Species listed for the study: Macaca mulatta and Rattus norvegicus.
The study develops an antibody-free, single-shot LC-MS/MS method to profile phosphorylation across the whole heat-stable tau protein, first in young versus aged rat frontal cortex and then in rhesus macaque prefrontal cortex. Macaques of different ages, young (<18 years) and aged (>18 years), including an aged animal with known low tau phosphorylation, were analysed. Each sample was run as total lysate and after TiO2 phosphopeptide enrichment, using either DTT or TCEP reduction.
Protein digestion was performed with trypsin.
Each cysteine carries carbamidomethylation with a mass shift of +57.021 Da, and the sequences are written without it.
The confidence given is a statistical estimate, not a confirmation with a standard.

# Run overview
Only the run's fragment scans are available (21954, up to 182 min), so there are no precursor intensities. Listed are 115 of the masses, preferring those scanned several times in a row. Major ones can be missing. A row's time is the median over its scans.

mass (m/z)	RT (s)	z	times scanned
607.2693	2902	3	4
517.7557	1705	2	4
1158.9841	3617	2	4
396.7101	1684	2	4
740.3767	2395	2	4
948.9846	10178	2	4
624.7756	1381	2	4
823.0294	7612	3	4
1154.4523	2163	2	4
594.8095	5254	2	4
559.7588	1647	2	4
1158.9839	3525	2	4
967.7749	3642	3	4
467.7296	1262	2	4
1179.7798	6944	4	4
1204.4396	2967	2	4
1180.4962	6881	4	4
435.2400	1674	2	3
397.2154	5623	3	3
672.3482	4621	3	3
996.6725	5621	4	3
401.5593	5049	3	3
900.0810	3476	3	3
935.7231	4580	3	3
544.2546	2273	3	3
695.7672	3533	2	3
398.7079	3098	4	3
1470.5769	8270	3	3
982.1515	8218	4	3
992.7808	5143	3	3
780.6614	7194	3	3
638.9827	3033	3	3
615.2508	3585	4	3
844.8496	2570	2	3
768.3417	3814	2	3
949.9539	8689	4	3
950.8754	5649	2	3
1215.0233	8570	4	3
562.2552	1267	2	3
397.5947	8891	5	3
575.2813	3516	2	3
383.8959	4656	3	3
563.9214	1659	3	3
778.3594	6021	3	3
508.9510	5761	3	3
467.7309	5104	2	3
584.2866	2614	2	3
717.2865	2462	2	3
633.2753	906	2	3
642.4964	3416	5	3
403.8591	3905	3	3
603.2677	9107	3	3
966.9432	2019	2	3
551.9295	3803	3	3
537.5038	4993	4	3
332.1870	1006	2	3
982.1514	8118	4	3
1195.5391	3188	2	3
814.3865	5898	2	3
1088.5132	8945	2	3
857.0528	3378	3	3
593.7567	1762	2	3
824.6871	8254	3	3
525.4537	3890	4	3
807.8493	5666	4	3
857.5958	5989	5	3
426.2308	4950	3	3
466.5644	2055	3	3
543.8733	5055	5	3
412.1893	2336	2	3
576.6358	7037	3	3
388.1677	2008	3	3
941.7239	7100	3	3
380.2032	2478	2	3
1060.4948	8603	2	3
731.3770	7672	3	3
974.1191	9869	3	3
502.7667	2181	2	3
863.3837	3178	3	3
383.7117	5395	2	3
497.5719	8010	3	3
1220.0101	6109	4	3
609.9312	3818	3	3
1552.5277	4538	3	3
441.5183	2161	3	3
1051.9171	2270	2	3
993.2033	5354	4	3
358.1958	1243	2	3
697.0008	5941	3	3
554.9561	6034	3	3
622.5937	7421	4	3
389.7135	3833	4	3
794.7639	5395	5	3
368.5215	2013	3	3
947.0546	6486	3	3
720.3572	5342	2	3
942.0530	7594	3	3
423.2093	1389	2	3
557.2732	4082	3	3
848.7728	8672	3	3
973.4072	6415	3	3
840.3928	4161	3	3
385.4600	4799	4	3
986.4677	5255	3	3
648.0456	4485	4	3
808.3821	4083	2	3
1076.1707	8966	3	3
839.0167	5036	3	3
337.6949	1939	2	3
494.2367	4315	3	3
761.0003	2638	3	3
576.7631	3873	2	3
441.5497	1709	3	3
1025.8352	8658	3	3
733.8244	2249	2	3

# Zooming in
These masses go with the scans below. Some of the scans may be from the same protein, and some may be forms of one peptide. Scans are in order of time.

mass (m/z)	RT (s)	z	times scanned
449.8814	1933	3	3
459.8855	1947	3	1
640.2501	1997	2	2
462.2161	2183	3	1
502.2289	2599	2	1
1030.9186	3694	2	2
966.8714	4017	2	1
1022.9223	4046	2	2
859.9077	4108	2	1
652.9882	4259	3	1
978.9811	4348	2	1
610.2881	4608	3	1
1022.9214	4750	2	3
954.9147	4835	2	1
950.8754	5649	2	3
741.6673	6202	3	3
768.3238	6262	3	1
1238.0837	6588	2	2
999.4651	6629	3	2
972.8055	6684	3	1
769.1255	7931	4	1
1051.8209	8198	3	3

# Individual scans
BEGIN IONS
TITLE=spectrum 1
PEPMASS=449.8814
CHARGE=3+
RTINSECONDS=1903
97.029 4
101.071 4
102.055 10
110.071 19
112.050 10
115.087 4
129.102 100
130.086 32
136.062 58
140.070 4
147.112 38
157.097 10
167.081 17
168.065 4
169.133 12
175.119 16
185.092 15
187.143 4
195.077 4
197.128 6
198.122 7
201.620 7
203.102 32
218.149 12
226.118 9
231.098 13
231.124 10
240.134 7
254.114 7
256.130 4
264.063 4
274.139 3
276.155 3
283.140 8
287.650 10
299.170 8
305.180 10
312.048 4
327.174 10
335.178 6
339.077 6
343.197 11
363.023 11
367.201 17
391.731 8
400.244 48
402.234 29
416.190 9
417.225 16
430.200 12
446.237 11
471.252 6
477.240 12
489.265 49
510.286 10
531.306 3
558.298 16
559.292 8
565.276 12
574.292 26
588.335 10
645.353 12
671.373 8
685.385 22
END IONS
Ions assigned:
y1 +K	147.11
y2 +A	218.15
y3 +S	305.18
y4 +P	402.23
y4^2	201.62
y5 +S	489.27
y6 +V	588.34
y7 +P	685.39
y7^2	343.20
b2 +TE	231.10
y1-H2O	129.10
y1-NH3	130.09
y5-H2O	471.25
y9-H3PO4^2	446.24
y10-H3PO4^2	510.29
b5-H3PO4	565.28
b5-H3PO4^2	283.14
a2	203.10
precursor-H3PO4^3	417.23
internal-PSA	256.13
E immonium	102.06
H immonium	110.07
Peptide: TEKHS[Phospho]PVSPSAK
Assignment confidence: 99%
Could also be: none
From: Ankyrin-2 (EGK_16033, G7MRU2)

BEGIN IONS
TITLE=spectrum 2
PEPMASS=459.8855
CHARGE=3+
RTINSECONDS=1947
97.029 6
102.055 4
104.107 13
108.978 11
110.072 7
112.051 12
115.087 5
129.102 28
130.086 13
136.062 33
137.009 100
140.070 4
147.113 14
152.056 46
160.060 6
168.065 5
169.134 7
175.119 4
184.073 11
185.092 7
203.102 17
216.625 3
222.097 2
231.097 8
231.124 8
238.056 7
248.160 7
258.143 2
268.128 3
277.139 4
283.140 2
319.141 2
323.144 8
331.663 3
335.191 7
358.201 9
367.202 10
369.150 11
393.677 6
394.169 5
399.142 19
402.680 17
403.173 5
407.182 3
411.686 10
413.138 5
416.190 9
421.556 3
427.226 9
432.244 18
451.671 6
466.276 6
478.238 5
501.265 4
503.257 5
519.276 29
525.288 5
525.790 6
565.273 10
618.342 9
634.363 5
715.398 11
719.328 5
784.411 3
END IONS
Ions assigned:
y1 +K	147.11
y2 +T	248.16
y3 +S	335.19
y4 +P	432.24
y4^2	216.63
y5 +S	519.28
y6 +V	618.34
y7 +P	715.40
y7^2	358.20
b2 +TE	231.10
y1-H2O	129.10
y1-NH3	130.09
y5-H2O	501.27
y8-H3PO4	784.41
y10-H3PO4^2	525.29
b4-H2O	478.24
b5-H3PO4	565.27
b5-H3PO4^2	283.14
b6-H3PO4^2	331.66
a2	203.10
precursor-H3PO4^3	427.23
E immonium	102.06
H immonium	110.07
y10-H3PO4^2+i	525.79
Peptide: TEKHS[Phospho]PVSPSTK
Assignment confidence: 99%
Could also be: none
From: Ankyrin-2 (EGK_16033, G7MRU2)

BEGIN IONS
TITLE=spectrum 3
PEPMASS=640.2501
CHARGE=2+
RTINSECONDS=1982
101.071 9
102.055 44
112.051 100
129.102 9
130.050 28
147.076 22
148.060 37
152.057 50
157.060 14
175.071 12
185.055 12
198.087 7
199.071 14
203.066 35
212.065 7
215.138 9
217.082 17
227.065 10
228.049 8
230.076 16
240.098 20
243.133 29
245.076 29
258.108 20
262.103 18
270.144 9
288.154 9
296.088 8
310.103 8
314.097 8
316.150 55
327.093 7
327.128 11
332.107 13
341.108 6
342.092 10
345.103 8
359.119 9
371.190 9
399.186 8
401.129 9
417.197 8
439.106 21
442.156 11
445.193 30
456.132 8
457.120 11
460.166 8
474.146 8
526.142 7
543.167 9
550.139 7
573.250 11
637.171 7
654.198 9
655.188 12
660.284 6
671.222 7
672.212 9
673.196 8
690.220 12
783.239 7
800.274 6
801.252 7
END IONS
Ions assigned:
y1 +E	148.06
y2 +N	262.10
b2 +SD	203.07
b3 +I	316.15
b4 +E	445.19
b5 +Q	573.25
b6 +S	660.28
y1-H2O	130.05
y2-NH3	245.08
y3-NH3	359.12
y4-NH3	474.15
y6-NH3	690.22
b2-H2O	185.06
a2	175.07
a3	288.15
a4	417.20
internal-SED-H2O	314.10
internal-SED	332.11
internal-IEQ	371.19
internal-QSED	460.17
Q immonium	101.07
E immonium	102.06
Peptide: SDIEQSEDNNE
Assignment confidence: 99%
Could also be: none
From: a variant or close relative of Ankyrin-2 (EGK_16033, G7MRU2)

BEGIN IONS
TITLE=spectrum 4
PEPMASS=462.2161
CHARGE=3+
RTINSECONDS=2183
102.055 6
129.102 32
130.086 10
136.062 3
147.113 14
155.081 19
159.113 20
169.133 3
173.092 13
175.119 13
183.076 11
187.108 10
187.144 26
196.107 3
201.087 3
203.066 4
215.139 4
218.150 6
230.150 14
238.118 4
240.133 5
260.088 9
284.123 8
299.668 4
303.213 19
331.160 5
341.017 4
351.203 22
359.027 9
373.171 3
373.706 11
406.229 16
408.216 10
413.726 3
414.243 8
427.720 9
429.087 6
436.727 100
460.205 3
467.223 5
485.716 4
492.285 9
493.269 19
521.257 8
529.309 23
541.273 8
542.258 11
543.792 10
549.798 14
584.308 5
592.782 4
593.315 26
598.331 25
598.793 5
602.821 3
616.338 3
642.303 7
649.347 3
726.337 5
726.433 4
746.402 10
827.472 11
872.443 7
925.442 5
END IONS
Ions assigned:
y1 +K	147.11
y2 +A	218.15
y4 +TS	406.23
y5 +D	521.26
y6 +K	649.35
y7 +P	746.40
y7^2	373.71
y9^2 +GS[Phospho]	485.72
y10^2 +L	542.26
y11^2 +T	592.78
b2 +EA	201.09
y1-H2O	129.10
y1-NH3	130.09
y8-H3PO4^2	408.22
y9-H3PO4	872.44
y9-H3PO4^2	436.73
y10-H3PO4^2	493.27
y11-H3PO4^2	543.79
b2-H2O	183.08
b3-H2O	284.12
a1	102.06
a2	173.09
internal-TL-CO	187.14
internal-TL	215.14
Peptide: EATLGS[Phospho]PKDTSAK
Assignment confidence: 99%
Could also be: none
From: Ankyrin-2 (EGK_16033, G7MRU2)

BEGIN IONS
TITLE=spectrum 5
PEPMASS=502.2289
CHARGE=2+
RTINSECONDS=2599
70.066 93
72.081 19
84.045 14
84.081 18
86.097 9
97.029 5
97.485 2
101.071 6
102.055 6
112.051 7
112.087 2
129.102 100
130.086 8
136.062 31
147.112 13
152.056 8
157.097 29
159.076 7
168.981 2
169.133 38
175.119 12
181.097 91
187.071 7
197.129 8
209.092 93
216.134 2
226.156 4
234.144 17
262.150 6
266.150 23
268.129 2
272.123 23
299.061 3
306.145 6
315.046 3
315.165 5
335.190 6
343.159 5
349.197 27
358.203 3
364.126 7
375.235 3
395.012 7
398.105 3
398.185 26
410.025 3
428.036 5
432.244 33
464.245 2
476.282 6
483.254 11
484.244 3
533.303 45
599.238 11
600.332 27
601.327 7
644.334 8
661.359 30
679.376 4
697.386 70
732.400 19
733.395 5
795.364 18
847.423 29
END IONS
Ions assigned:
y1 +K	147.11
y2 +S	234.14
y3 +T	335.19
y4 +P	432.24
y5 +S[Phospho]	599.24
y7 +PV	795.36
y7^2	398.19
b2 +[Gln->pyro-Glu]-QP	209.09
b3 +P	306.15
y1-H2O	129.10
y1-NH3	130.09
y2-H2O	216.13
y6-H3PO4	600.33
y7-H3PO4	697.39
y7-H3PO4^2	349.20
a1	84.05
a2	181.10
internal-PV-CO	169.13
internal-PV	197.13
internal-PVS[Phospho]	364.13
P immonium	70.07
V immonium	72.08
K-NH3 immonium	84.08
Q immonium	101.07
Peptide: [Gln->pyro-Glu]-QPPVS[Phospho]PTSK
Assignment confidence: 99%
Could also be: none
From: Ankyrin-2 (EGK_16033, G7MRU2)

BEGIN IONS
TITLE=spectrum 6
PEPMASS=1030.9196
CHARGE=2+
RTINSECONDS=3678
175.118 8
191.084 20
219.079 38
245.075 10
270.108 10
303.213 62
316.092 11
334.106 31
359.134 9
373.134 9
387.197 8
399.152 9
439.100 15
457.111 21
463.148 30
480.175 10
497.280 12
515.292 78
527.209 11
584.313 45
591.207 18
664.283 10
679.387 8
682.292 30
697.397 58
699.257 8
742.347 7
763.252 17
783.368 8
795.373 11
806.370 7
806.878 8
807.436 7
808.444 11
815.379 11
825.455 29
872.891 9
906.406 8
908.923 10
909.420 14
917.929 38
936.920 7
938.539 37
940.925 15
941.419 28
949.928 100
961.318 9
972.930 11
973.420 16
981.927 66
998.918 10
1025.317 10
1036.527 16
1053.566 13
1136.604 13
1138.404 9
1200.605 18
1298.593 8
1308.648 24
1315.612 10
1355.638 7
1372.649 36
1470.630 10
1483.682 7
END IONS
Ions assigned:
y2 +RK	303.21
y4 +PD	515.29
y5 +S[Phospho]	682.29
y6 +I	795.37
y12	1470.63
b2 +M[Oxidation]A	219.08
b3 +D	334.11
b4 +E	463.15
b5 +Q	591.21
b7 +GD	763.25
b9 +M[Oxidation]D	1025.32
b10 +L	1138.40
y4-H2O	497.28
y5-H3PO4	584.31
y5-H2O	664.28
y6-H3PO4	697.40
y7-H3PO4	825.46
y7-NH3	906.41
y8-H3PO4	938.54
y9-H3PO4	1053.57
y10-H3PO4	1200.61
y12-H3PO4	1372.65
y14-H3PO4^2	815.38
y15-H3PO4^2	872.89
b3-CH4SO	270.11
b3-H2O	316.09
b4-CH4SO	399.15
b5-CH4SO	527.21
b7-CH4SO	699.26
b9-CH4SO	961.32
a2	191.08
precursor-H3PO4^2	981.93
precursor-CH4SO^2	998.92
internal-DE	245.08
internal-DEQ	373.13
Peptide: M[Oxidation]ADEQGDM[Oxidation]DLQIS[Phospho]PDRK
Assignment confidence: 99%
Could also be: none
From: Ankyrin-2 (EGK_16033, G7MRU2)

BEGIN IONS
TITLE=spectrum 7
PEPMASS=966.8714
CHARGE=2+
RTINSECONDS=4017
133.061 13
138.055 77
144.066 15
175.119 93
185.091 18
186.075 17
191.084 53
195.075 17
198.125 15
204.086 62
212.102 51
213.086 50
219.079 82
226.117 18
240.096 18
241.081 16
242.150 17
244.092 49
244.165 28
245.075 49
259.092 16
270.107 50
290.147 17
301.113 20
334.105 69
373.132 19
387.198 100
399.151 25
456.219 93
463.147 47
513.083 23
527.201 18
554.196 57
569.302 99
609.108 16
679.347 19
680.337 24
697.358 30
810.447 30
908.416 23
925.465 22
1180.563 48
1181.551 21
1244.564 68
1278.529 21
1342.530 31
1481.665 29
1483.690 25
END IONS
Against scan 6, the neutral mass is about 128.10 Da lighter. The peaks in common include scan 6's b2, b3 and b4. Moved by the same mass: scan 6's y2 to 175.12 (y1 here), y4 to 387.20 (y3 here), y5 to 554.20 (y4 here), y12 to 1342.53 (y11 here).
Ions assigned:
y1 +R	175.12
y2 +D	290.15
y3 +P	387.20
y4 +S[Phospho]	554.20
y7 +LQI	908.42
y11	1342.53
b2 +M[Oxidation]A	219.08
b3 +D	334.11
b4 +E	463.15
y4-H3PO4	456.22
y5-H3PO4	569.30
y6-H3PO4	697.36
y7-H3PO4	810.45
y8-H3PO4	925.47
y11-H3PO4	1244.56
y11-CH4SO	1278.53
b3-CH4SO	270.11
b4-CH4SO	399.15
a2	191.08
internal-PD-CO	185.09
internal-PD	213.09
internal-LQ	242.15
internal-DE	245.08
internal-QGD	301.11
internal-DEQ	373.13
Peptide: M[Oxidation]ADEQGDM[Oxidation]DLQIS[Phospho]PDR
Assignment confidence: 99%
Could also be: none
From: Ankyrin-2 (EGK_16033, G7MRU2)

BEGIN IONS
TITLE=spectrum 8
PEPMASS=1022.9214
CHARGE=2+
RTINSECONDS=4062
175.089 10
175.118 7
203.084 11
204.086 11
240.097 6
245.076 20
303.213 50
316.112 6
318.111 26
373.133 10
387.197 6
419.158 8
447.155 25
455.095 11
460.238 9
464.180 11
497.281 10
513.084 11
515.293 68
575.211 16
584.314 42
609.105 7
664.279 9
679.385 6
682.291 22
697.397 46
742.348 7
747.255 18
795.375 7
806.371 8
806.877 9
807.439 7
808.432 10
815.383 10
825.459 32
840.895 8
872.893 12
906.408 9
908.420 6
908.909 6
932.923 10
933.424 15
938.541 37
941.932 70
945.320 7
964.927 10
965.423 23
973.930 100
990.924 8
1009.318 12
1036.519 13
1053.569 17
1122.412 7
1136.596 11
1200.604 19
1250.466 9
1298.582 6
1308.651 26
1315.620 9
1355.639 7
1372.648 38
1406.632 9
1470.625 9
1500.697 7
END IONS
Compared with scan 6, this peptide measures about 16.00 Da lighter. Shared peaks include scan 6's y2, y4, y5, y6 and y12. Moved by the same mass: that scan's b2 to 203.08, b3 to 318.11, b4 to 447.16, b5 to 575.21, b7 to 747.26.
Ions assigned:
y2 +RK	303.21
y4 +PD	515.29
y5 +S[Phospho]	682.29
y6 +I	795.38
y8 +LQ	1036.52
y10 +M[Oxidation]D	1298.58
y12 +GD	1470.63
b2 +MA	203.08
b3 +D	318.11
b4 +E	447.16
b5 +Q	575.21
b7 +GD	747.26
b9 +M[Oxidation]D	1009.32
b10 +L	1122.41
b11 +Q	1250.47
y4-H2O	497.28
y5-H3PO4	584.31
y5-H2O	664.28
y6-H3PO4	697.40
y7-H3PO4	825.46
y7-NH3	906.41
y8-H3PO4	938.54
y9-H3PO4	1053.57
y10-H3PO4	1200.60
y11-H3PO4	1315.62
y12-H3PO4	1372.65
y12-CH4SO	1406.63
y13-H3PO4	1500.70
y14-H3PO4^2	815.38
y15-H3PO4^2	872.89
y16-H3PO4^2	908.42
b9-CH4SO	945.32
a2	175.09
a4	419.16
precursor-H3PO4^2	973.93
precursor-CH4SO^2	990.92
internal-DE	245.08
internal-ADE	316.11
internal-DEQ	373.13
Peptide: MADEQGDM[Oxidation]DLQIS[Phospho]PDRK
Assignment confidence: 99%
Could also be: none
From: Ankyrin-2 (EGK_16033, G7MRU2)

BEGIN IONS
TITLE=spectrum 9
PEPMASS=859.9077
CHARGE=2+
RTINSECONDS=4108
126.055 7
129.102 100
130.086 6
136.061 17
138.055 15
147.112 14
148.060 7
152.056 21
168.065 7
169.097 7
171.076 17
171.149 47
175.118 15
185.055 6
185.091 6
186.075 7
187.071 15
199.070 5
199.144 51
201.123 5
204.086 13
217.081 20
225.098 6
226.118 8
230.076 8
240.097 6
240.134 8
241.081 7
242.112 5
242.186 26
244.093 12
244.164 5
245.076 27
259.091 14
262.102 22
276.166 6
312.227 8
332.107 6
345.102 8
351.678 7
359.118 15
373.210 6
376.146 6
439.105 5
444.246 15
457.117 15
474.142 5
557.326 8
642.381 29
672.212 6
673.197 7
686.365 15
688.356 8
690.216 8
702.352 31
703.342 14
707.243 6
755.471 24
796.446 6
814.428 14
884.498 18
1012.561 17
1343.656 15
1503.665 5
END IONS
Compared with scan 3, this peptide measures about 439.32 Da heavier. Recurring here: that scan's y1 and y2. Moved by the same mass: scan 3's b2 to 642.38 (b6 here), b3 to 755.47 (b7 here), b4 to 884.50 (b8 here), b5 to 1012.56 (b9 here).
Ions assigned:
y1 +E	148.06
y2 +N	262.10
y3 +N	376.15
y6 +SED	707.24
b2 +VV	199.14
b3 +L	312.23
b6 +KSD	642.38
b7 +I	755.47
b8 +E	884.50
b9 +Q	1012.56
b12 +SED	1343.66
y2-H2O	244.09
y2-NH3	245.08
y3-NH3	359.12
y4-NH3	474.14
y6-NH3	690.22
a2	171.15
internal-SED	332.11
internal-LKSD	444.25
Peptide: VVLKSDIEQSEDNNE
Assignment confidence: 99%
Could also be: none
From: a variant or close relative of Ankyrin-2 (EGK_16033, G7MRU2)

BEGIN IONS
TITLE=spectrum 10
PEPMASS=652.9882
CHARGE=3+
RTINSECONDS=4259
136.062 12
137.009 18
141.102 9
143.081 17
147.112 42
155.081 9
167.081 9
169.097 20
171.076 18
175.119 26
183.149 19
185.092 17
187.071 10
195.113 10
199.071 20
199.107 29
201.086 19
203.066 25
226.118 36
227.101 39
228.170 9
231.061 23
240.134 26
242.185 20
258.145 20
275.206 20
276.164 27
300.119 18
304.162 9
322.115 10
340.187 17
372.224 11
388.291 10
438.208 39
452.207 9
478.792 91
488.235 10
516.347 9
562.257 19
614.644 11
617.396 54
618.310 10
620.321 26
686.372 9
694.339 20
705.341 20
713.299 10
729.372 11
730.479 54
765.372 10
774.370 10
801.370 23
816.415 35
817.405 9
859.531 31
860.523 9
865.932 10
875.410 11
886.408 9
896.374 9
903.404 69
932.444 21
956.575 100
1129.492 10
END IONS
Ions assigned:
y1 +K	147.11
y2 +K	275.21
y3 +L	388.29
y4 +Q	516.35
y5 +T	617.40
y6 +L	730.48
y8 +PE	956.58
y8^2	478.79
b2 +KV	228.17
b7	705.34
y13-H3PO4^2	729.37
y15-H3PO4^2	816.42
b9-H3PO4	903.40
b9-H3PO4^2	452.21
b11-H3PO4	1129.49
internal-EP-CO	199.11
internal-EP	227.10
internal-LK	242.19
internal-PEL	340.19
Peptide: KVSSSSES[Phospho]EPELTQLKK
Assignment confidence: 90%
Could also be: none
From: Ankyrin-2 (EGK_16033, G7MRU2)

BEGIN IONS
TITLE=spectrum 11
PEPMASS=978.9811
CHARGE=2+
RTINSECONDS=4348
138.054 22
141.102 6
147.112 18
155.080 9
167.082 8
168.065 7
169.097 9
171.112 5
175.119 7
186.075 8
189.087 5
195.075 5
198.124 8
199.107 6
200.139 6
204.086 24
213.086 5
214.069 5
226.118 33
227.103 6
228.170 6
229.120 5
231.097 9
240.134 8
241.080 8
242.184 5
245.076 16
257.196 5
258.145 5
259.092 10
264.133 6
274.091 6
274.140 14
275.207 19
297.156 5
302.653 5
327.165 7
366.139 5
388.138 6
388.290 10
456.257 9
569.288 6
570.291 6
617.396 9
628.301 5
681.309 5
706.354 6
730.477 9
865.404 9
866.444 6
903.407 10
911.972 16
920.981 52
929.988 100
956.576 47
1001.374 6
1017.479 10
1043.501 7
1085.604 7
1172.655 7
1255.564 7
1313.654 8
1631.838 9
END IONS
Ions assigned:
y1 +K	147.11
y2 +K	275.21
y3 +L	388.29
y5 +TQ	617.40
y6 +L	730.48
y8 +PE	956.58
y9 +E	1085.60
y10 +S	1172.66
y15^2	865.40
b2 +KV	228.17
b9	1001.37
y2-H2O	257.20
b9-H3PO4	903.41
precursor-H3PO4^2	929.99
internal-PELTQ	569.29
Peptide: KVS[Phospho]SSSESEPELTQLKK
Assignment confidence: 25%
Could also be: KVSS[Phospho]SSESEPELTQLKK (25%); KVSSSS[Phospho]ESEPELTQLKK (20%); KVSSS[Phospho]SESEPELTQLKK (20%)
From: Ankyrin-2 (EGK_16033, G7MRU2)

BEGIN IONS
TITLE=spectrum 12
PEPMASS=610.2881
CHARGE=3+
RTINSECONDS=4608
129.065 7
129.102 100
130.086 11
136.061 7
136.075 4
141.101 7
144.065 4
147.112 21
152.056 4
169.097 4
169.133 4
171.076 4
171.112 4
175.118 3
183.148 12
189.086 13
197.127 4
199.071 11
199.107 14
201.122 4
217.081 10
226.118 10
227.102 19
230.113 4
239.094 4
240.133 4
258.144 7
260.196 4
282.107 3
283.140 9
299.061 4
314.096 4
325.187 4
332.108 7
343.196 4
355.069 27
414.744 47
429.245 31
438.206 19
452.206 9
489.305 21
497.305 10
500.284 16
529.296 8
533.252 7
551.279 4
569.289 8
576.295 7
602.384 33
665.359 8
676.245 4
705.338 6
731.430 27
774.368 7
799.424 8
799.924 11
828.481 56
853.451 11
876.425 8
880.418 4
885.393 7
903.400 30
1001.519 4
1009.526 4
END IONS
Relative to scan 10, this peptide measures about 128.10 Da lighter. Recurring here: that scan's b7 and y1. Shifted by that mass, divided by the ion's charge: scan 10's y3 to 260.20 (y2 here), y5 to 489.31 (y4 here), y6 to 602.38 (y5 here), y8 to 828.48 (y7 here), y8^2 to 414.74 (y7^2 here).
Ions assigned:
y1 +K	147.11
y2 +L	260.20
y4 +TQ	489.31
y5 +L	602.38
y6 +E	731.43
y7 +P	828.48
y7^2	414.74
b6	576.30
b7 +E	705.34
y1-H2O	129.10
y1-NH3	130.09
b8-H3PO4	774.37
b9-H3PO4	903.40
b9-H3PO4^2	452.21
internal-LTQ-H2O	325.19
internal-LTQ	343.20
internal-PELTQ	569.29
Peptide: KVSSSSES[Phospho]EPELTQLK
Assignment confidence: 98%
Could also be: none
From: Ankyrin-2 (EGK_16033, G7MRU2)

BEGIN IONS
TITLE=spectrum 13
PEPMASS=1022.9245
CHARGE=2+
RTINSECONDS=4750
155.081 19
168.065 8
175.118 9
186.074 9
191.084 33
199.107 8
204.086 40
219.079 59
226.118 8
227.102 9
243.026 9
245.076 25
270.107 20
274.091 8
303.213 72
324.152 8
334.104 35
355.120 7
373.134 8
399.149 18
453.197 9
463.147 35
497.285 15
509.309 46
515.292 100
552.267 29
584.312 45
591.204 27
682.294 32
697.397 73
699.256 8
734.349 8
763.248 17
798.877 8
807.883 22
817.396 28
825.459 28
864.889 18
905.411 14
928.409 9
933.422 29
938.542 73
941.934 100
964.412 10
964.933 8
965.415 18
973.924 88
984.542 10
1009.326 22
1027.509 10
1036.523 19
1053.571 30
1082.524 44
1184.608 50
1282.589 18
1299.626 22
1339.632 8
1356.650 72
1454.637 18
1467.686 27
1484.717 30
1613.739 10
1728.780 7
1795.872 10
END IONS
The same precursor as scan 8, but 11 min later. A modification may sit on another residue here, which would move the fragments between the two sites. Recurring here: scan 8's b9, y2, y4, y5 and y8.
Ions assigned:
y2 +RK	303.21
y4 +PD	515.29
y5 +S[Phospho]	682.29
y8 +LQI	1036.52
y10 +MD	1282.59
y12 +GD	1454.64
b2 +M[Oxidation]A	219.08
b3 +D	334.10
b4 +E	463.15
b5 +Q	591.20
b7 +GD	763.25
b9 +MD	1009.33
y4-H2O	497.29
y5-H3PO4	584.31
y6-H3PO4	697.40
y7-H3PO4	825.46
y7-H2O	905.41
y8-H3PO4	938.54
y9-H3PO4	1053.57
y10-H3PO4	1184.61
y11-H3PO4	1299.63
y12-H3PO4	1356.65
y13-H3PO4	1484.72
y14-H3PO4	1613.74
y15-H3PO4	1728.78
y15-H3PO4^2	864.89
b2-CH4SO	155.08
b3-CH4SO	270.11
b4-CH4SO	399.15
b7-CH4SO	699.26
a2	191.08
precursor-H3PO4^2	973.92
internal-DE	245.08
internal-DEQ	373.13
Peptide: M[Oxidation]ADEQGDMDLQIS[Phospho]PDRK
Assignment confidence: 99%
Could also be: none
From: Ankyrin-2 (EGK_16033, G7MRU2)

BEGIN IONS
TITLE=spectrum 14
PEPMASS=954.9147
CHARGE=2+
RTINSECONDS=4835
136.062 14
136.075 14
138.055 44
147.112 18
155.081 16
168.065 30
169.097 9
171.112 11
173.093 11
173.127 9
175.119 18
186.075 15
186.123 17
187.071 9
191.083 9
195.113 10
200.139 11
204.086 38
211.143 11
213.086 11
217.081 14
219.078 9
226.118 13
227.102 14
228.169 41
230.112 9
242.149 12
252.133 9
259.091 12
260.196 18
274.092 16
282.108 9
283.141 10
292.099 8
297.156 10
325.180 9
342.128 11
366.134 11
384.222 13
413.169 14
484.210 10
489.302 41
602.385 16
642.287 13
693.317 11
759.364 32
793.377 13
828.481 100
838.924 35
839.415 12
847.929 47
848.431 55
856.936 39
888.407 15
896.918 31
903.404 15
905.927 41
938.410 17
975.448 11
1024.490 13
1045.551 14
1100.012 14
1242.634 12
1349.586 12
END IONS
Ions assigned:
y1 +K	147.11
y2 +L	260.20
y4 +TQ	489.30
y5 +L	602.39
y7 +PE	828.48
b2 +KV	228.17
b2-NH3	211.14
b4-H3PO4	384.22
precursor-H3PO4^2	905.93
Peptide: KVSS[Phospho]SSES[Phospho]EPELTQLK
Assignment confidence: 25%
Could also be: KVSSS[Phospho]SES[Phospho]EPELTQLK (15%); KVS[Phospho]SSSES[Phospho]EPELTQLK (15%); KVSS[Phospho]SS[Phospho]ESEPELTQLK (10%)
From: Ankyrin-2 (EGK_16033, G7MRU2), if the peptide is right

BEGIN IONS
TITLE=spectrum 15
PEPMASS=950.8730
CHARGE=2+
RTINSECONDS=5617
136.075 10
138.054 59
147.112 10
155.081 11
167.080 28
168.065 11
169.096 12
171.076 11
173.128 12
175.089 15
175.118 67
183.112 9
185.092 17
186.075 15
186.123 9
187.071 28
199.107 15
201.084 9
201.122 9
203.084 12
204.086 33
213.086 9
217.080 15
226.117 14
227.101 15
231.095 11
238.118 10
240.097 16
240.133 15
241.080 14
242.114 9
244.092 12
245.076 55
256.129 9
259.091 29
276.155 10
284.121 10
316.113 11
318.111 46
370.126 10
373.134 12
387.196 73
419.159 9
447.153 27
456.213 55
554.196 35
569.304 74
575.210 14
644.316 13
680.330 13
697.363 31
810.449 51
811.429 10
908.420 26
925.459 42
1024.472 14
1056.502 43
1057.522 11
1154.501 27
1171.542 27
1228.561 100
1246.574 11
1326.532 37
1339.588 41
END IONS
Relative to scan 7, this peptide measures about 32.00 Da lighter. Recurring here: that scan's y1, y3, y4 and y7.
Ions assigned:
y1 +R	175.12
y3 +PD	387.20
y4 +S[Phospho]	554.20
y7 +LQI	908.42
y11	1326.53
b2 +MA	203.08
b3 +D	318.11
b4 +E	447.15
b5 +Q	575.21
y4-H3PO4	456.21
y5-H3PO4	569.30
y6-H3PO4	697.36
y7-H3PO4	810.45
y9-H3PO4	1056.50
y10-H3PO4	1171.54
y11-H3PO4	1228.56
a2	175.09
a4	419.16
internal-PD-CO	185.09
internal-AD	187.07
internal-PD	213.09
internal-DE-CO	217.08
internal-DE	245.08
internal-ADE	316.11
internal-DEQ	373.13
Peptide: MADEQGDMDLQIS[Phospho]PDR
Assignment confidence: 99%
Could also be: none
From: Ankyrin-2 (EGK_16033, G7MRU2)

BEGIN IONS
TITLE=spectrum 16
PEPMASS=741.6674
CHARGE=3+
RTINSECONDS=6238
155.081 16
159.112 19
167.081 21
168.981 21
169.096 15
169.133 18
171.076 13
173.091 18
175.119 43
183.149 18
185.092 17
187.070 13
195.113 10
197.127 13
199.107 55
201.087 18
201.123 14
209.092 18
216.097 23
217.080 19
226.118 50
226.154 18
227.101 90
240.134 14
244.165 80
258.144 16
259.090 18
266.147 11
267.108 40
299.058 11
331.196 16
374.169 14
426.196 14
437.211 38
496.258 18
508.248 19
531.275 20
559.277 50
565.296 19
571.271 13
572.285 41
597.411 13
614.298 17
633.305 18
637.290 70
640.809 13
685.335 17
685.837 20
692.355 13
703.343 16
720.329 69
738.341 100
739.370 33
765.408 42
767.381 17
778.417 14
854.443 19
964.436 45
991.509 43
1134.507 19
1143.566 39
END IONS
Ions assigned:
y2 +PK	244.17
y3 +S	331.20
y5 +SF	565.30
y7 +SL	765.41
y9 +PE	991.51
y9^2	496.26
b2 +HE	267.11
b4 +GL	437.21
b5 +A	508.25
b6 +E	637.29
b7 +T	738.34
b9 +PE	964.44
y2-H2O	226.15
b7-H2O	720.33
b11-H3PO4	1134.51
Peptide: HEGLAETPETS[Phospho]PESLSFSPK
Assignment confidence: 85%
Could also be: HEGLAETPET[Phospho]SPESLSFSPK (10%)
From: Ankyrin-2 (EGK_16033, G7MRU2)

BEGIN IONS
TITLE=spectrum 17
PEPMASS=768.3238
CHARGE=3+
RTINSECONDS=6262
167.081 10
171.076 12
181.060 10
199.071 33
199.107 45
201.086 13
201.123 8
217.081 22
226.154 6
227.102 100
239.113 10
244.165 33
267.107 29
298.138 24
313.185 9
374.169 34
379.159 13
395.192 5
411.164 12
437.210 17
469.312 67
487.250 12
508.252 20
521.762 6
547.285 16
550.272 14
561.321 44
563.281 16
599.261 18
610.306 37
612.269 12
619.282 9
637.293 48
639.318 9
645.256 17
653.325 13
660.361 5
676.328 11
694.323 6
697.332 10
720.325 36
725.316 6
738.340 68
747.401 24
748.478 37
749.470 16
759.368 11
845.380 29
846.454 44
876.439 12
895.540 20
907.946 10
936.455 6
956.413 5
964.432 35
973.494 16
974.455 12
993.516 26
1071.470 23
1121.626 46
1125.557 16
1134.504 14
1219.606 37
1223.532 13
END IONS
Compared with scan 16, the neutral mass is about 79.97 Da heavier. Recurring here: scan 16's b2, b4, b5, b6, b7, b9 and y2. Moved by the same mass: that scan's y3 to 411.16, y5 to 645.26, y7 to 845.38, y9 to 1071.47.
Ions assigned:
y2 +PK	244.17
y3 +S[Phospho]	411.16
y5 +SF	645.26
y7 +SL	845.38
y9 +PE	1071.47
b2 +HE	267.11
b4 +GL	437.21
b5 +A	508.25
b6 +E	637.29
b7 +T	738.34
b9 +PE	964.43
y2-H2O	226.15
y3-H3PO4	313.19
y5-H3PO4	547.29
y6-H3PO4	660.36
y7-H3PO4	747.40
y8-H3PO4	876.44
y8-H2O	956.41
y9-H3PO4	973.49
y9-H3PO4^2	487.25
b6-H2O	619.28
b7-H2O	720.33
b11-H3PO4	1134.50
a2	239.11
Peptide: HEGLAETPETS[Phospho]PESLSFS[Phospho]PK
Assignment confidence: 85%
Could also be: HEGLAETPET[Phospho]SPESLSFS[Phospho]PK (10%)
From: Ankyrin-2 (EGK_16033, G7MRU2)

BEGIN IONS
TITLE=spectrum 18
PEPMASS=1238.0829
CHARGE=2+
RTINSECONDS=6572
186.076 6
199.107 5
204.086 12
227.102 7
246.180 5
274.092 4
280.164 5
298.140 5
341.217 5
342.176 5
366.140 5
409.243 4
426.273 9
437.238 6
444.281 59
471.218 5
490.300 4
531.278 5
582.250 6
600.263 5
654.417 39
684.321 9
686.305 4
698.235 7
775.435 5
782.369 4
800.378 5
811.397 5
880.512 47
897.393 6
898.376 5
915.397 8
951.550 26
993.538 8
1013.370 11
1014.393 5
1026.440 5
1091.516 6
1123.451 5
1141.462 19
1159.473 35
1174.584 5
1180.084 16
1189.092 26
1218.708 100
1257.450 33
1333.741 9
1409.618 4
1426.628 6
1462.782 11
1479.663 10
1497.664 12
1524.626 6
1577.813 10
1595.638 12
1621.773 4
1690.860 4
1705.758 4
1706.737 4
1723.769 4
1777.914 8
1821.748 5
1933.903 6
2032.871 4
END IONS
Ions assigned:
y2 +VK	246.18
y4 +PT	444.28
y6 +PL	654.42
y8 +PE	880.51
y9 +A	951.55
y12 +PGL	1218.71
y13 +D	1333.74
y14 +E	1462.78
y15 +D	1577.81
y16 +L	1690.86
y17 +S	1777.91
b6	698.24
b9 +SLD	1013.37
b11 +ED	1257.45
b14 +PGL	1524.63
b15 +A	1595.64
b17 +PE	1821.75
y4-H2O	426.27
b4-H3PO4	342.18
b5-H3PO4	471.22
b6-H3PO4	600.26
b8-H3PO4	800.38
b9-H3PO4	915.40
b11-H3PO4	1159.47
b14-H3PO4	1426.63
b15-H3PO4	1497.66
b17-H3PO4	1723.77
b19-H3PO4	1933.90
precursor-H3PO4^2	1189.09
internal-PT	199.11
internal-PE	227.10
internal-APE	298.14
internal-PLPT	409.24
internal-PEPL	437.24
Peptide: KGSS[Phospho]EESLDEDPGLAPEPLPTVK
Assignment confidence: 65%
Could also be: KGS[Phospho]SEESLDEDPGLAPEPLPTVK (30%)
From: Ankyrin-2 (EGK_16033, G7MRU2)

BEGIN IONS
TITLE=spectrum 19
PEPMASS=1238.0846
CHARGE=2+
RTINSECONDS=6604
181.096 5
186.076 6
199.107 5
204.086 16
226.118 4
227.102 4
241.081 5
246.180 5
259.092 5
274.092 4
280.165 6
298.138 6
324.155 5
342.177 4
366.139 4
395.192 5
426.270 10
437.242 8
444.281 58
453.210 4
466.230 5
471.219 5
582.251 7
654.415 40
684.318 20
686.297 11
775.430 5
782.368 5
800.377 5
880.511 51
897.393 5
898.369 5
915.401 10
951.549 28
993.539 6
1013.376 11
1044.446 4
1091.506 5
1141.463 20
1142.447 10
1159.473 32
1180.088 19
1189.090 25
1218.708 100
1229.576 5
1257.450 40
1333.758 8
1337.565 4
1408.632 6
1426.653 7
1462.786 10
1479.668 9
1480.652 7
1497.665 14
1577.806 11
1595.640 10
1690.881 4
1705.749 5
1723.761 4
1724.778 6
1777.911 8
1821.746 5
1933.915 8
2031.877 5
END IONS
Ions assigned:
y2 +VK	246.18
y4 +PT	444.28
y6 +PL	654.42
y8 +PE	880.51
y9 +A	951.55
y12 +PGL	1218.71
y14 +ED	1462.79
y15 +D	1577.81
y16 +L	1690.88
y17 +S	1777.91
b8	898.37
b9 +D	1013.38
b11 +ED	1257.45
b15	1595.64
b17 +PE	1821.75
b19 +PL	2031.88
y4-H2O	426.27
b4-H3PO4	342.18
b5-H3PO4	471.22
b8-H3PO4	800.38
b9-H3PO4	915.40
b10-H3PO4	1044.45
b11-H3PO4	1159.47
b14-H3PO4	1426.65
b15-H3PO4	1497.67
b17-H3PO4	1723.76
b19-H3PO4	1933.92
precursor-H3PO4^2	1189.09
precursor-NH3^2	1229.58
internal-PT-H2O	181.10
internal-PT	199.11
internal-PE	227.10
internal-EE-H2O	241.08
internal-EE	259.09
internal-APE	298.14
internal-PEP	324.16
internal-APEP	395.19
internal-PEPL	437.24
b17-H3PO4+i	1724.78
Peptide: KGSS[Phospho]EESLDEDPGLAPEPLPTVK
Assignment confidence: 60%
Could also be: KGS[Phospho]SEESLDEDPGLAPEPLPTVK (35%)
From: Ankyrin-2 (EGK_16033, G7MRU2)

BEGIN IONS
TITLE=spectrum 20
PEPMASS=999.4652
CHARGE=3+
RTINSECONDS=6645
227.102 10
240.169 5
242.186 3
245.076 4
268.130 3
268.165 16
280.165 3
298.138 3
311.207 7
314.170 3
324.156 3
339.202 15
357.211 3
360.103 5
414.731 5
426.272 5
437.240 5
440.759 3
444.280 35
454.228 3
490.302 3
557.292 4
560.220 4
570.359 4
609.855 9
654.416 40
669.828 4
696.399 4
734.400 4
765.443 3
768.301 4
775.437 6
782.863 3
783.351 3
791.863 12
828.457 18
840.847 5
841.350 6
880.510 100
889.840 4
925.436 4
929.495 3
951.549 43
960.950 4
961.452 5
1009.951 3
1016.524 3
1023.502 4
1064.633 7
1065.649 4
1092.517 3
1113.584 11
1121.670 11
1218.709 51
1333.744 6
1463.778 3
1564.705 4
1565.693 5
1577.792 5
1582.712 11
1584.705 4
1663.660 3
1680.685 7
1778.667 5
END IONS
Ions assigned:
y4	444.28
y6 +PL	654.42
y8 +PE	880.51
y8^2	440.76
y9 +A	951.55
y10 +L	1064.63
y12 +PG	1218.71
y12^2	609.86
y13 +D	1333.74
y15 +DE	1577.79
b3 +AEL	314.17
b5 +KK	570.36
b15	1778.67
b15^2	889.84
y4-H2O	426.27
y7-H2O	765.44
b7-H3PO4	696.40
b15-H3PO4	1680.69
b15-H3PO4^2	840.85
b19-H3PO4^2	1009.95
internal-PE	227.10
internal-LK	242.19
internal-DE	245.08
internal-PGL	268.17
internal-APE	298.14
internal-PEP	324.16
internal-PGLA	339.20
internal-DED	360.10
internal-PEPL	437.24
b15-H3PO4^2+i	841.35
Peptide: AELKKGS[Phospho]SEES[Phospho]LDEDPGLAPEPLPTVK
Assignment confidence: 35%
Could also be: AELKKGSS[Phospho]EES[Phospho]LDEDPGLAPEPLPTVK (30%); AELKKGS[Phospho]S[Phospho]EESLDEDPGLAPEPLPTVK (25%)
From: Ankyrin-2 (EGK_16033, G7MRU2)

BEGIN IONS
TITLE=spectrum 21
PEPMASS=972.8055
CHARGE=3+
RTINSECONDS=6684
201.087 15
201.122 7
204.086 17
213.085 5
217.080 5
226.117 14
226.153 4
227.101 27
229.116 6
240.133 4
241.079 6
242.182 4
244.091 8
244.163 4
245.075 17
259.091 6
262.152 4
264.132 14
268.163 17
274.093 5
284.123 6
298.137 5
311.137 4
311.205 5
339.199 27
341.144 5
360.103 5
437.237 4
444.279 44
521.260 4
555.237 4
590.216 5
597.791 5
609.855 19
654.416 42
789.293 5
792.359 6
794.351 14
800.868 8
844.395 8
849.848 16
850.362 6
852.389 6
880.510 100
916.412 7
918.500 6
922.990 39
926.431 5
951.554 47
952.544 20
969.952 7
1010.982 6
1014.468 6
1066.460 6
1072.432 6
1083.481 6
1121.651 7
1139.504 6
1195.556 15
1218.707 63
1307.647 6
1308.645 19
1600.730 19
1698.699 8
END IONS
Ions assigned:
y4	444.28
y6 +PL	654.42
y8 +PE	880.51
y9 +A	951.55
y11 +GL	1121.65
y12 +P	1218.71
y12^2	609.86
b2 +AE	201.09
b10	1139.50
b15	1698.70
b15^2	849.85
b10-H3PO4^2	521.26
b15-H3PO4	1600.73
b15-H3PO4^2	800.87
b19-H3PO4^2	969.95
internal-SL	201.12
internal-DP	213.09
internal-SE	217.08
internal-PE	227.10
internal-LD	229.12
internal-EE-H2O	241.08
internal-DE	245.08
internal-EE	259.09
internal-PGL	268.16
internal-APE	298.14
internal-PGLA	339.20
internal-DED	360.10
internal-PEPL	437.24
Peptide: AELKKGS[Phospho]SEESLDEDPGLAPEPLPTVK
Assignment confidence: 45%
Could also be: AELKKGSS[Phospho]EESLDEDPGLAPEPLPTVK (40%)
From: Ankyrin-2 (EGK_16033, G7MRU2)

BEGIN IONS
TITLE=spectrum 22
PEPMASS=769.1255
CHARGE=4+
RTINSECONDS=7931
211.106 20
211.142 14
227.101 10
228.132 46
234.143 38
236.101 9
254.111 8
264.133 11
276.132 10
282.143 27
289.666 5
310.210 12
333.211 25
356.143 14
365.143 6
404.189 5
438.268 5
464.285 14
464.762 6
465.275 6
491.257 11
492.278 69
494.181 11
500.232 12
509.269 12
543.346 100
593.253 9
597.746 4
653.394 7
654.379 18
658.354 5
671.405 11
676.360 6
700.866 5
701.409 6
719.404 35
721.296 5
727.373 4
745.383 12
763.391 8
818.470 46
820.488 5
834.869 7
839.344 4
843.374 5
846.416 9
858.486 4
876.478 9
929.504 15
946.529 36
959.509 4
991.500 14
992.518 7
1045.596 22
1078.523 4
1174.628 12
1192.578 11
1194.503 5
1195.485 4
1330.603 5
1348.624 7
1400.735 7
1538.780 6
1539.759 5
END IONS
Ions assigned:
y2 +SK	234.14
y3 +V	333.21
y5 +PI	543.35
y6 +Q	671.41
y7 +F	818.47
y8 +Q	946.53
y9 +V	1045.60
y10 +E	1174.63
y12 +PE	1400.74
y12^2	700.87
b2 +VQ	228.13
b5 +PPS	509.27
b7 +PL	719.40
y6-H2O	653.39
y6-NH3	654.38
y8-NH3	929.50
y8-H2O^2	464.76
b2-NH3	211.11
b5-H2O	491.26
internal-PL	211.14
internal-PE	227.10
internal-PPS-H2O	264.13
internal-QF	276.13
internal-PPS	282.14
internal-PIV	310.21
internal-PEE	356.14
internal-QFQ	404.19
internal-QPIV	438.27
internal-PPSPL	492.28
internal-PSSID	500.23
Peptide: VQPPSPLPSSIDSNSS[Phospho]PEEVQFQPIVSK
Assignment confidence: 30%
Could also be: VQPPSPLPSS[Phospho]IDSNSSPEEVQFQPIVSK (15%); VQPPSPLPS[Phospho]SIDSNSSPEEVQFQPIVSK (15%); VQPPSPLPSSIDS[Phospho]NSSPEEVQFQPIVSK (15%)
From: Ankyrin-2 (EGK_16033, G7MRU2), if the peptide is right

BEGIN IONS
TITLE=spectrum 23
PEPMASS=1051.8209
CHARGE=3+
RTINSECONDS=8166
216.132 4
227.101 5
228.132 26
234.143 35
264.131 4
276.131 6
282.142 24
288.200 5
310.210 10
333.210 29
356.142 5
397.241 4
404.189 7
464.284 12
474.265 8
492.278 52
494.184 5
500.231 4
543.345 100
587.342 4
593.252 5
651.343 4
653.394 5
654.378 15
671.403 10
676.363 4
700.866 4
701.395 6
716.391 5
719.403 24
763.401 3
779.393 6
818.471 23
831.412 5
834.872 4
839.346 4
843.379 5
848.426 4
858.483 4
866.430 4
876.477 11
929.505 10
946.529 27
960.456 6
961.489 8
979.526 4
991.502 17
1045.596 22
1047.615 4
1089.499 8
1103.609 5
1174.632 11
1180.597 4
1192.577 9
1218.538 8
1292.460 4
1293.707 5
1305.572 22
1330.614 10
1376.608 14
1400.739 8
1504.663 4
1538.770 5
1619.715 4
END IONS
Ions assigned:
y2 +SK	234.14
y3 +V	333.21
y5 +PI	543.35
y6 +Q	671.40
y7 +F	818.47
y8 +Q	946.53
y9 +V	1045.60
y10 +E	1174.63
y12 +PE	1400.74
y12^2	700.87
b2 +VQ	228.13
b7	719.40
b11	1103.61
y2-H2O	216.13
y6-H2O	653.39
y6-NH3	654.38
y8-NH3	929.51
b7-H2O	701.40
internal-PE	227.10
internal-PPS-H2O	264.13
internal-QF	276.13
internal-PPS	282.14
internal-PIV	310.21
internal-PEE	356.14
internal-PIVS	397.24
internal-QFQ	404.19
internal-PPSPL	492.28
internal-PSSID	500.23
Peptide: VQPPSPLPSSIDSNS[Phospho]S[Phospho]PEEVQFQPIVSK
Assignment confidence: 30%
Could also be: VQPPSPLPSSIDS[Phospho]NSS[Phospho]PEEVQFQPIVSK (25%); VQPPSPLPSSIDS[Phospho]NS[Phospho]SPEEVQFQPIVSK (5%); VQPPSPLPSS[Phospho]IDSNSS[Phospho]PEEVQFQPIVSK (5%)
From: Ankyrin-2 (EGK_16033, G7MRU2), if the peptide is right
Another precursor seems to contribute: IAESHLQSISNLNENQASEEEDELGELR [z=3] - y2 288.20, y4 474.27, y5 587.34, b6 651.34, y6 716.39, b7 779.39, y7 831.41, b8 866.43, y8 960.46, y9 1089.50, y10 1218.54, y11 1305.57, y12 1376.61, y13 1504.66

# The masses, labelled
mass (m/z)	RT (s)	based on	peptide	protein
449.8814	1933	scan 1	TEKHS[Phospho]PVSPSAK	Ankyrin-2 (G7MRU2)
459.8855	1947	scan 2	TEKHS[Phospho]PVSPSTK	Ankyrin-2 (G7MRU2)
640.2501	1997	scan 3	SDIEQSEDNNE	a variant or close relative of Ankyrin-2 (G7MRU2)
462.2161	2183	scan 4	EATLGS[Phospho]PKDTSAK	Ankyrin-2 (G7MRU2)
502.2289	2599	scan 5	[Gln->pyro-Glu]-QPPVS[Phospho]PTSK	Ankyrin-2 (G7MRU2)
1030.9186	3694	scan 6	M[Oxidation]ADEQGDM[Oxidation]DLQIS[Phospho]PDRK	Ankyrin-2 (G7MRU2)
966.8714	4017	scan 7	M[Oxidation]ADEQGDM[Oxidation]DLQIS[Phospho]PDR	Ankyrin-2 (G7MRU2)
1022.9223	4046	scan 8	MADEQGDM[Oxidation]DLQIS[Phospho]PDRK	Ankyrin-2 (G7MRU2)
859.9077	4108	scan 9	VVLKSDIEQSEDNNE	a variant or close relative of Ankyrin-2 (G7MRU2)
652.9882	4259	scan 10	KVSSSSES[Phospho]EPELTQLKK	Ankyrin-2 (G7MRU2)
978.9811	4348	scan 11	KVS[Phospho]SSSESEPELTQLKK (site uncertain)	Ankyrin-2 (G7MRU2)
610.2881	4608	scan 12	KVSSSSES[Phospho]EPELTQLK	Ankyrin-2 (G7MRU2)
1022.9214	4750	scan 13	M[Oxidation]ADEQGDMDLQIS[Phospho]PDRK	Ankyrin-2 (G7MRU2)
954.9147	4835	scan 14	KVSS[Phospho]SSES[Phospho]EPELTQLK (only a guess)	Ankyrin-2 (G7MRU2), if the peptide is right
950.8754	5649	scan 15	MADEQGDMDLQIS[Phospho]PDR	Ankyrin-2 (G7MRU2)
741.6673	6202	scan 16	HEGLAETPETS[Phospho]PESLSFSPK (site uncertain)	Ankyrin-2 (G7MRU2)
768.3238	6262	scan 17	HEGLAETPETS[Phospho]PESLSFS[Phospho]PK (site uncertain)	Ankyrin-2 (G7MRU2)
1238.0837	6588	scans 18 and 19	KGSS[Phospho]EESLDEDPGLAPEPLPTVK (site uncertain)	Ankyrin-2 (G7MRU2)
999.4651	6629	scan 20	AELKKGS[Phospho]SEES[Phospho]LDEDPGLAPEPLPTVK (site uncertain)	Ankyrin-2 (G7MRU2)
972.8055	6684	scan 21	AELKKGS[Phospho]SEESLDEDPGLAPEPLPTVK (site uncertain)	Ankyrin-2 (G7MRU2)
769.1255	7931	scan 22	VQPPSPLPSSIDSNSS[Phospho]PEEVQFQPIVSK (only a guess)	Ankyrin-2 (G7MRU2), if the peptide is right
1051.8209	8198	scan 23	VQPPSPLPSSIDSNS[Phospho]S[Phospho]PEEVQFQPIVSK (only a guess)	Ankyrin-2 (G7MRU2), if the peptide is right

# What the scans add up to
- Scans 1, 2, 3, 4, 5, 6, 7, 8, 9, 10, 11, 12, 13, 15, 16, 17, 18, 19, 20 and 21: 13 peptides of Ankyrin-2 (EGK_16033, G7MRU2) or of its close relatives. Scans 14, 22 and 23 may belong here too.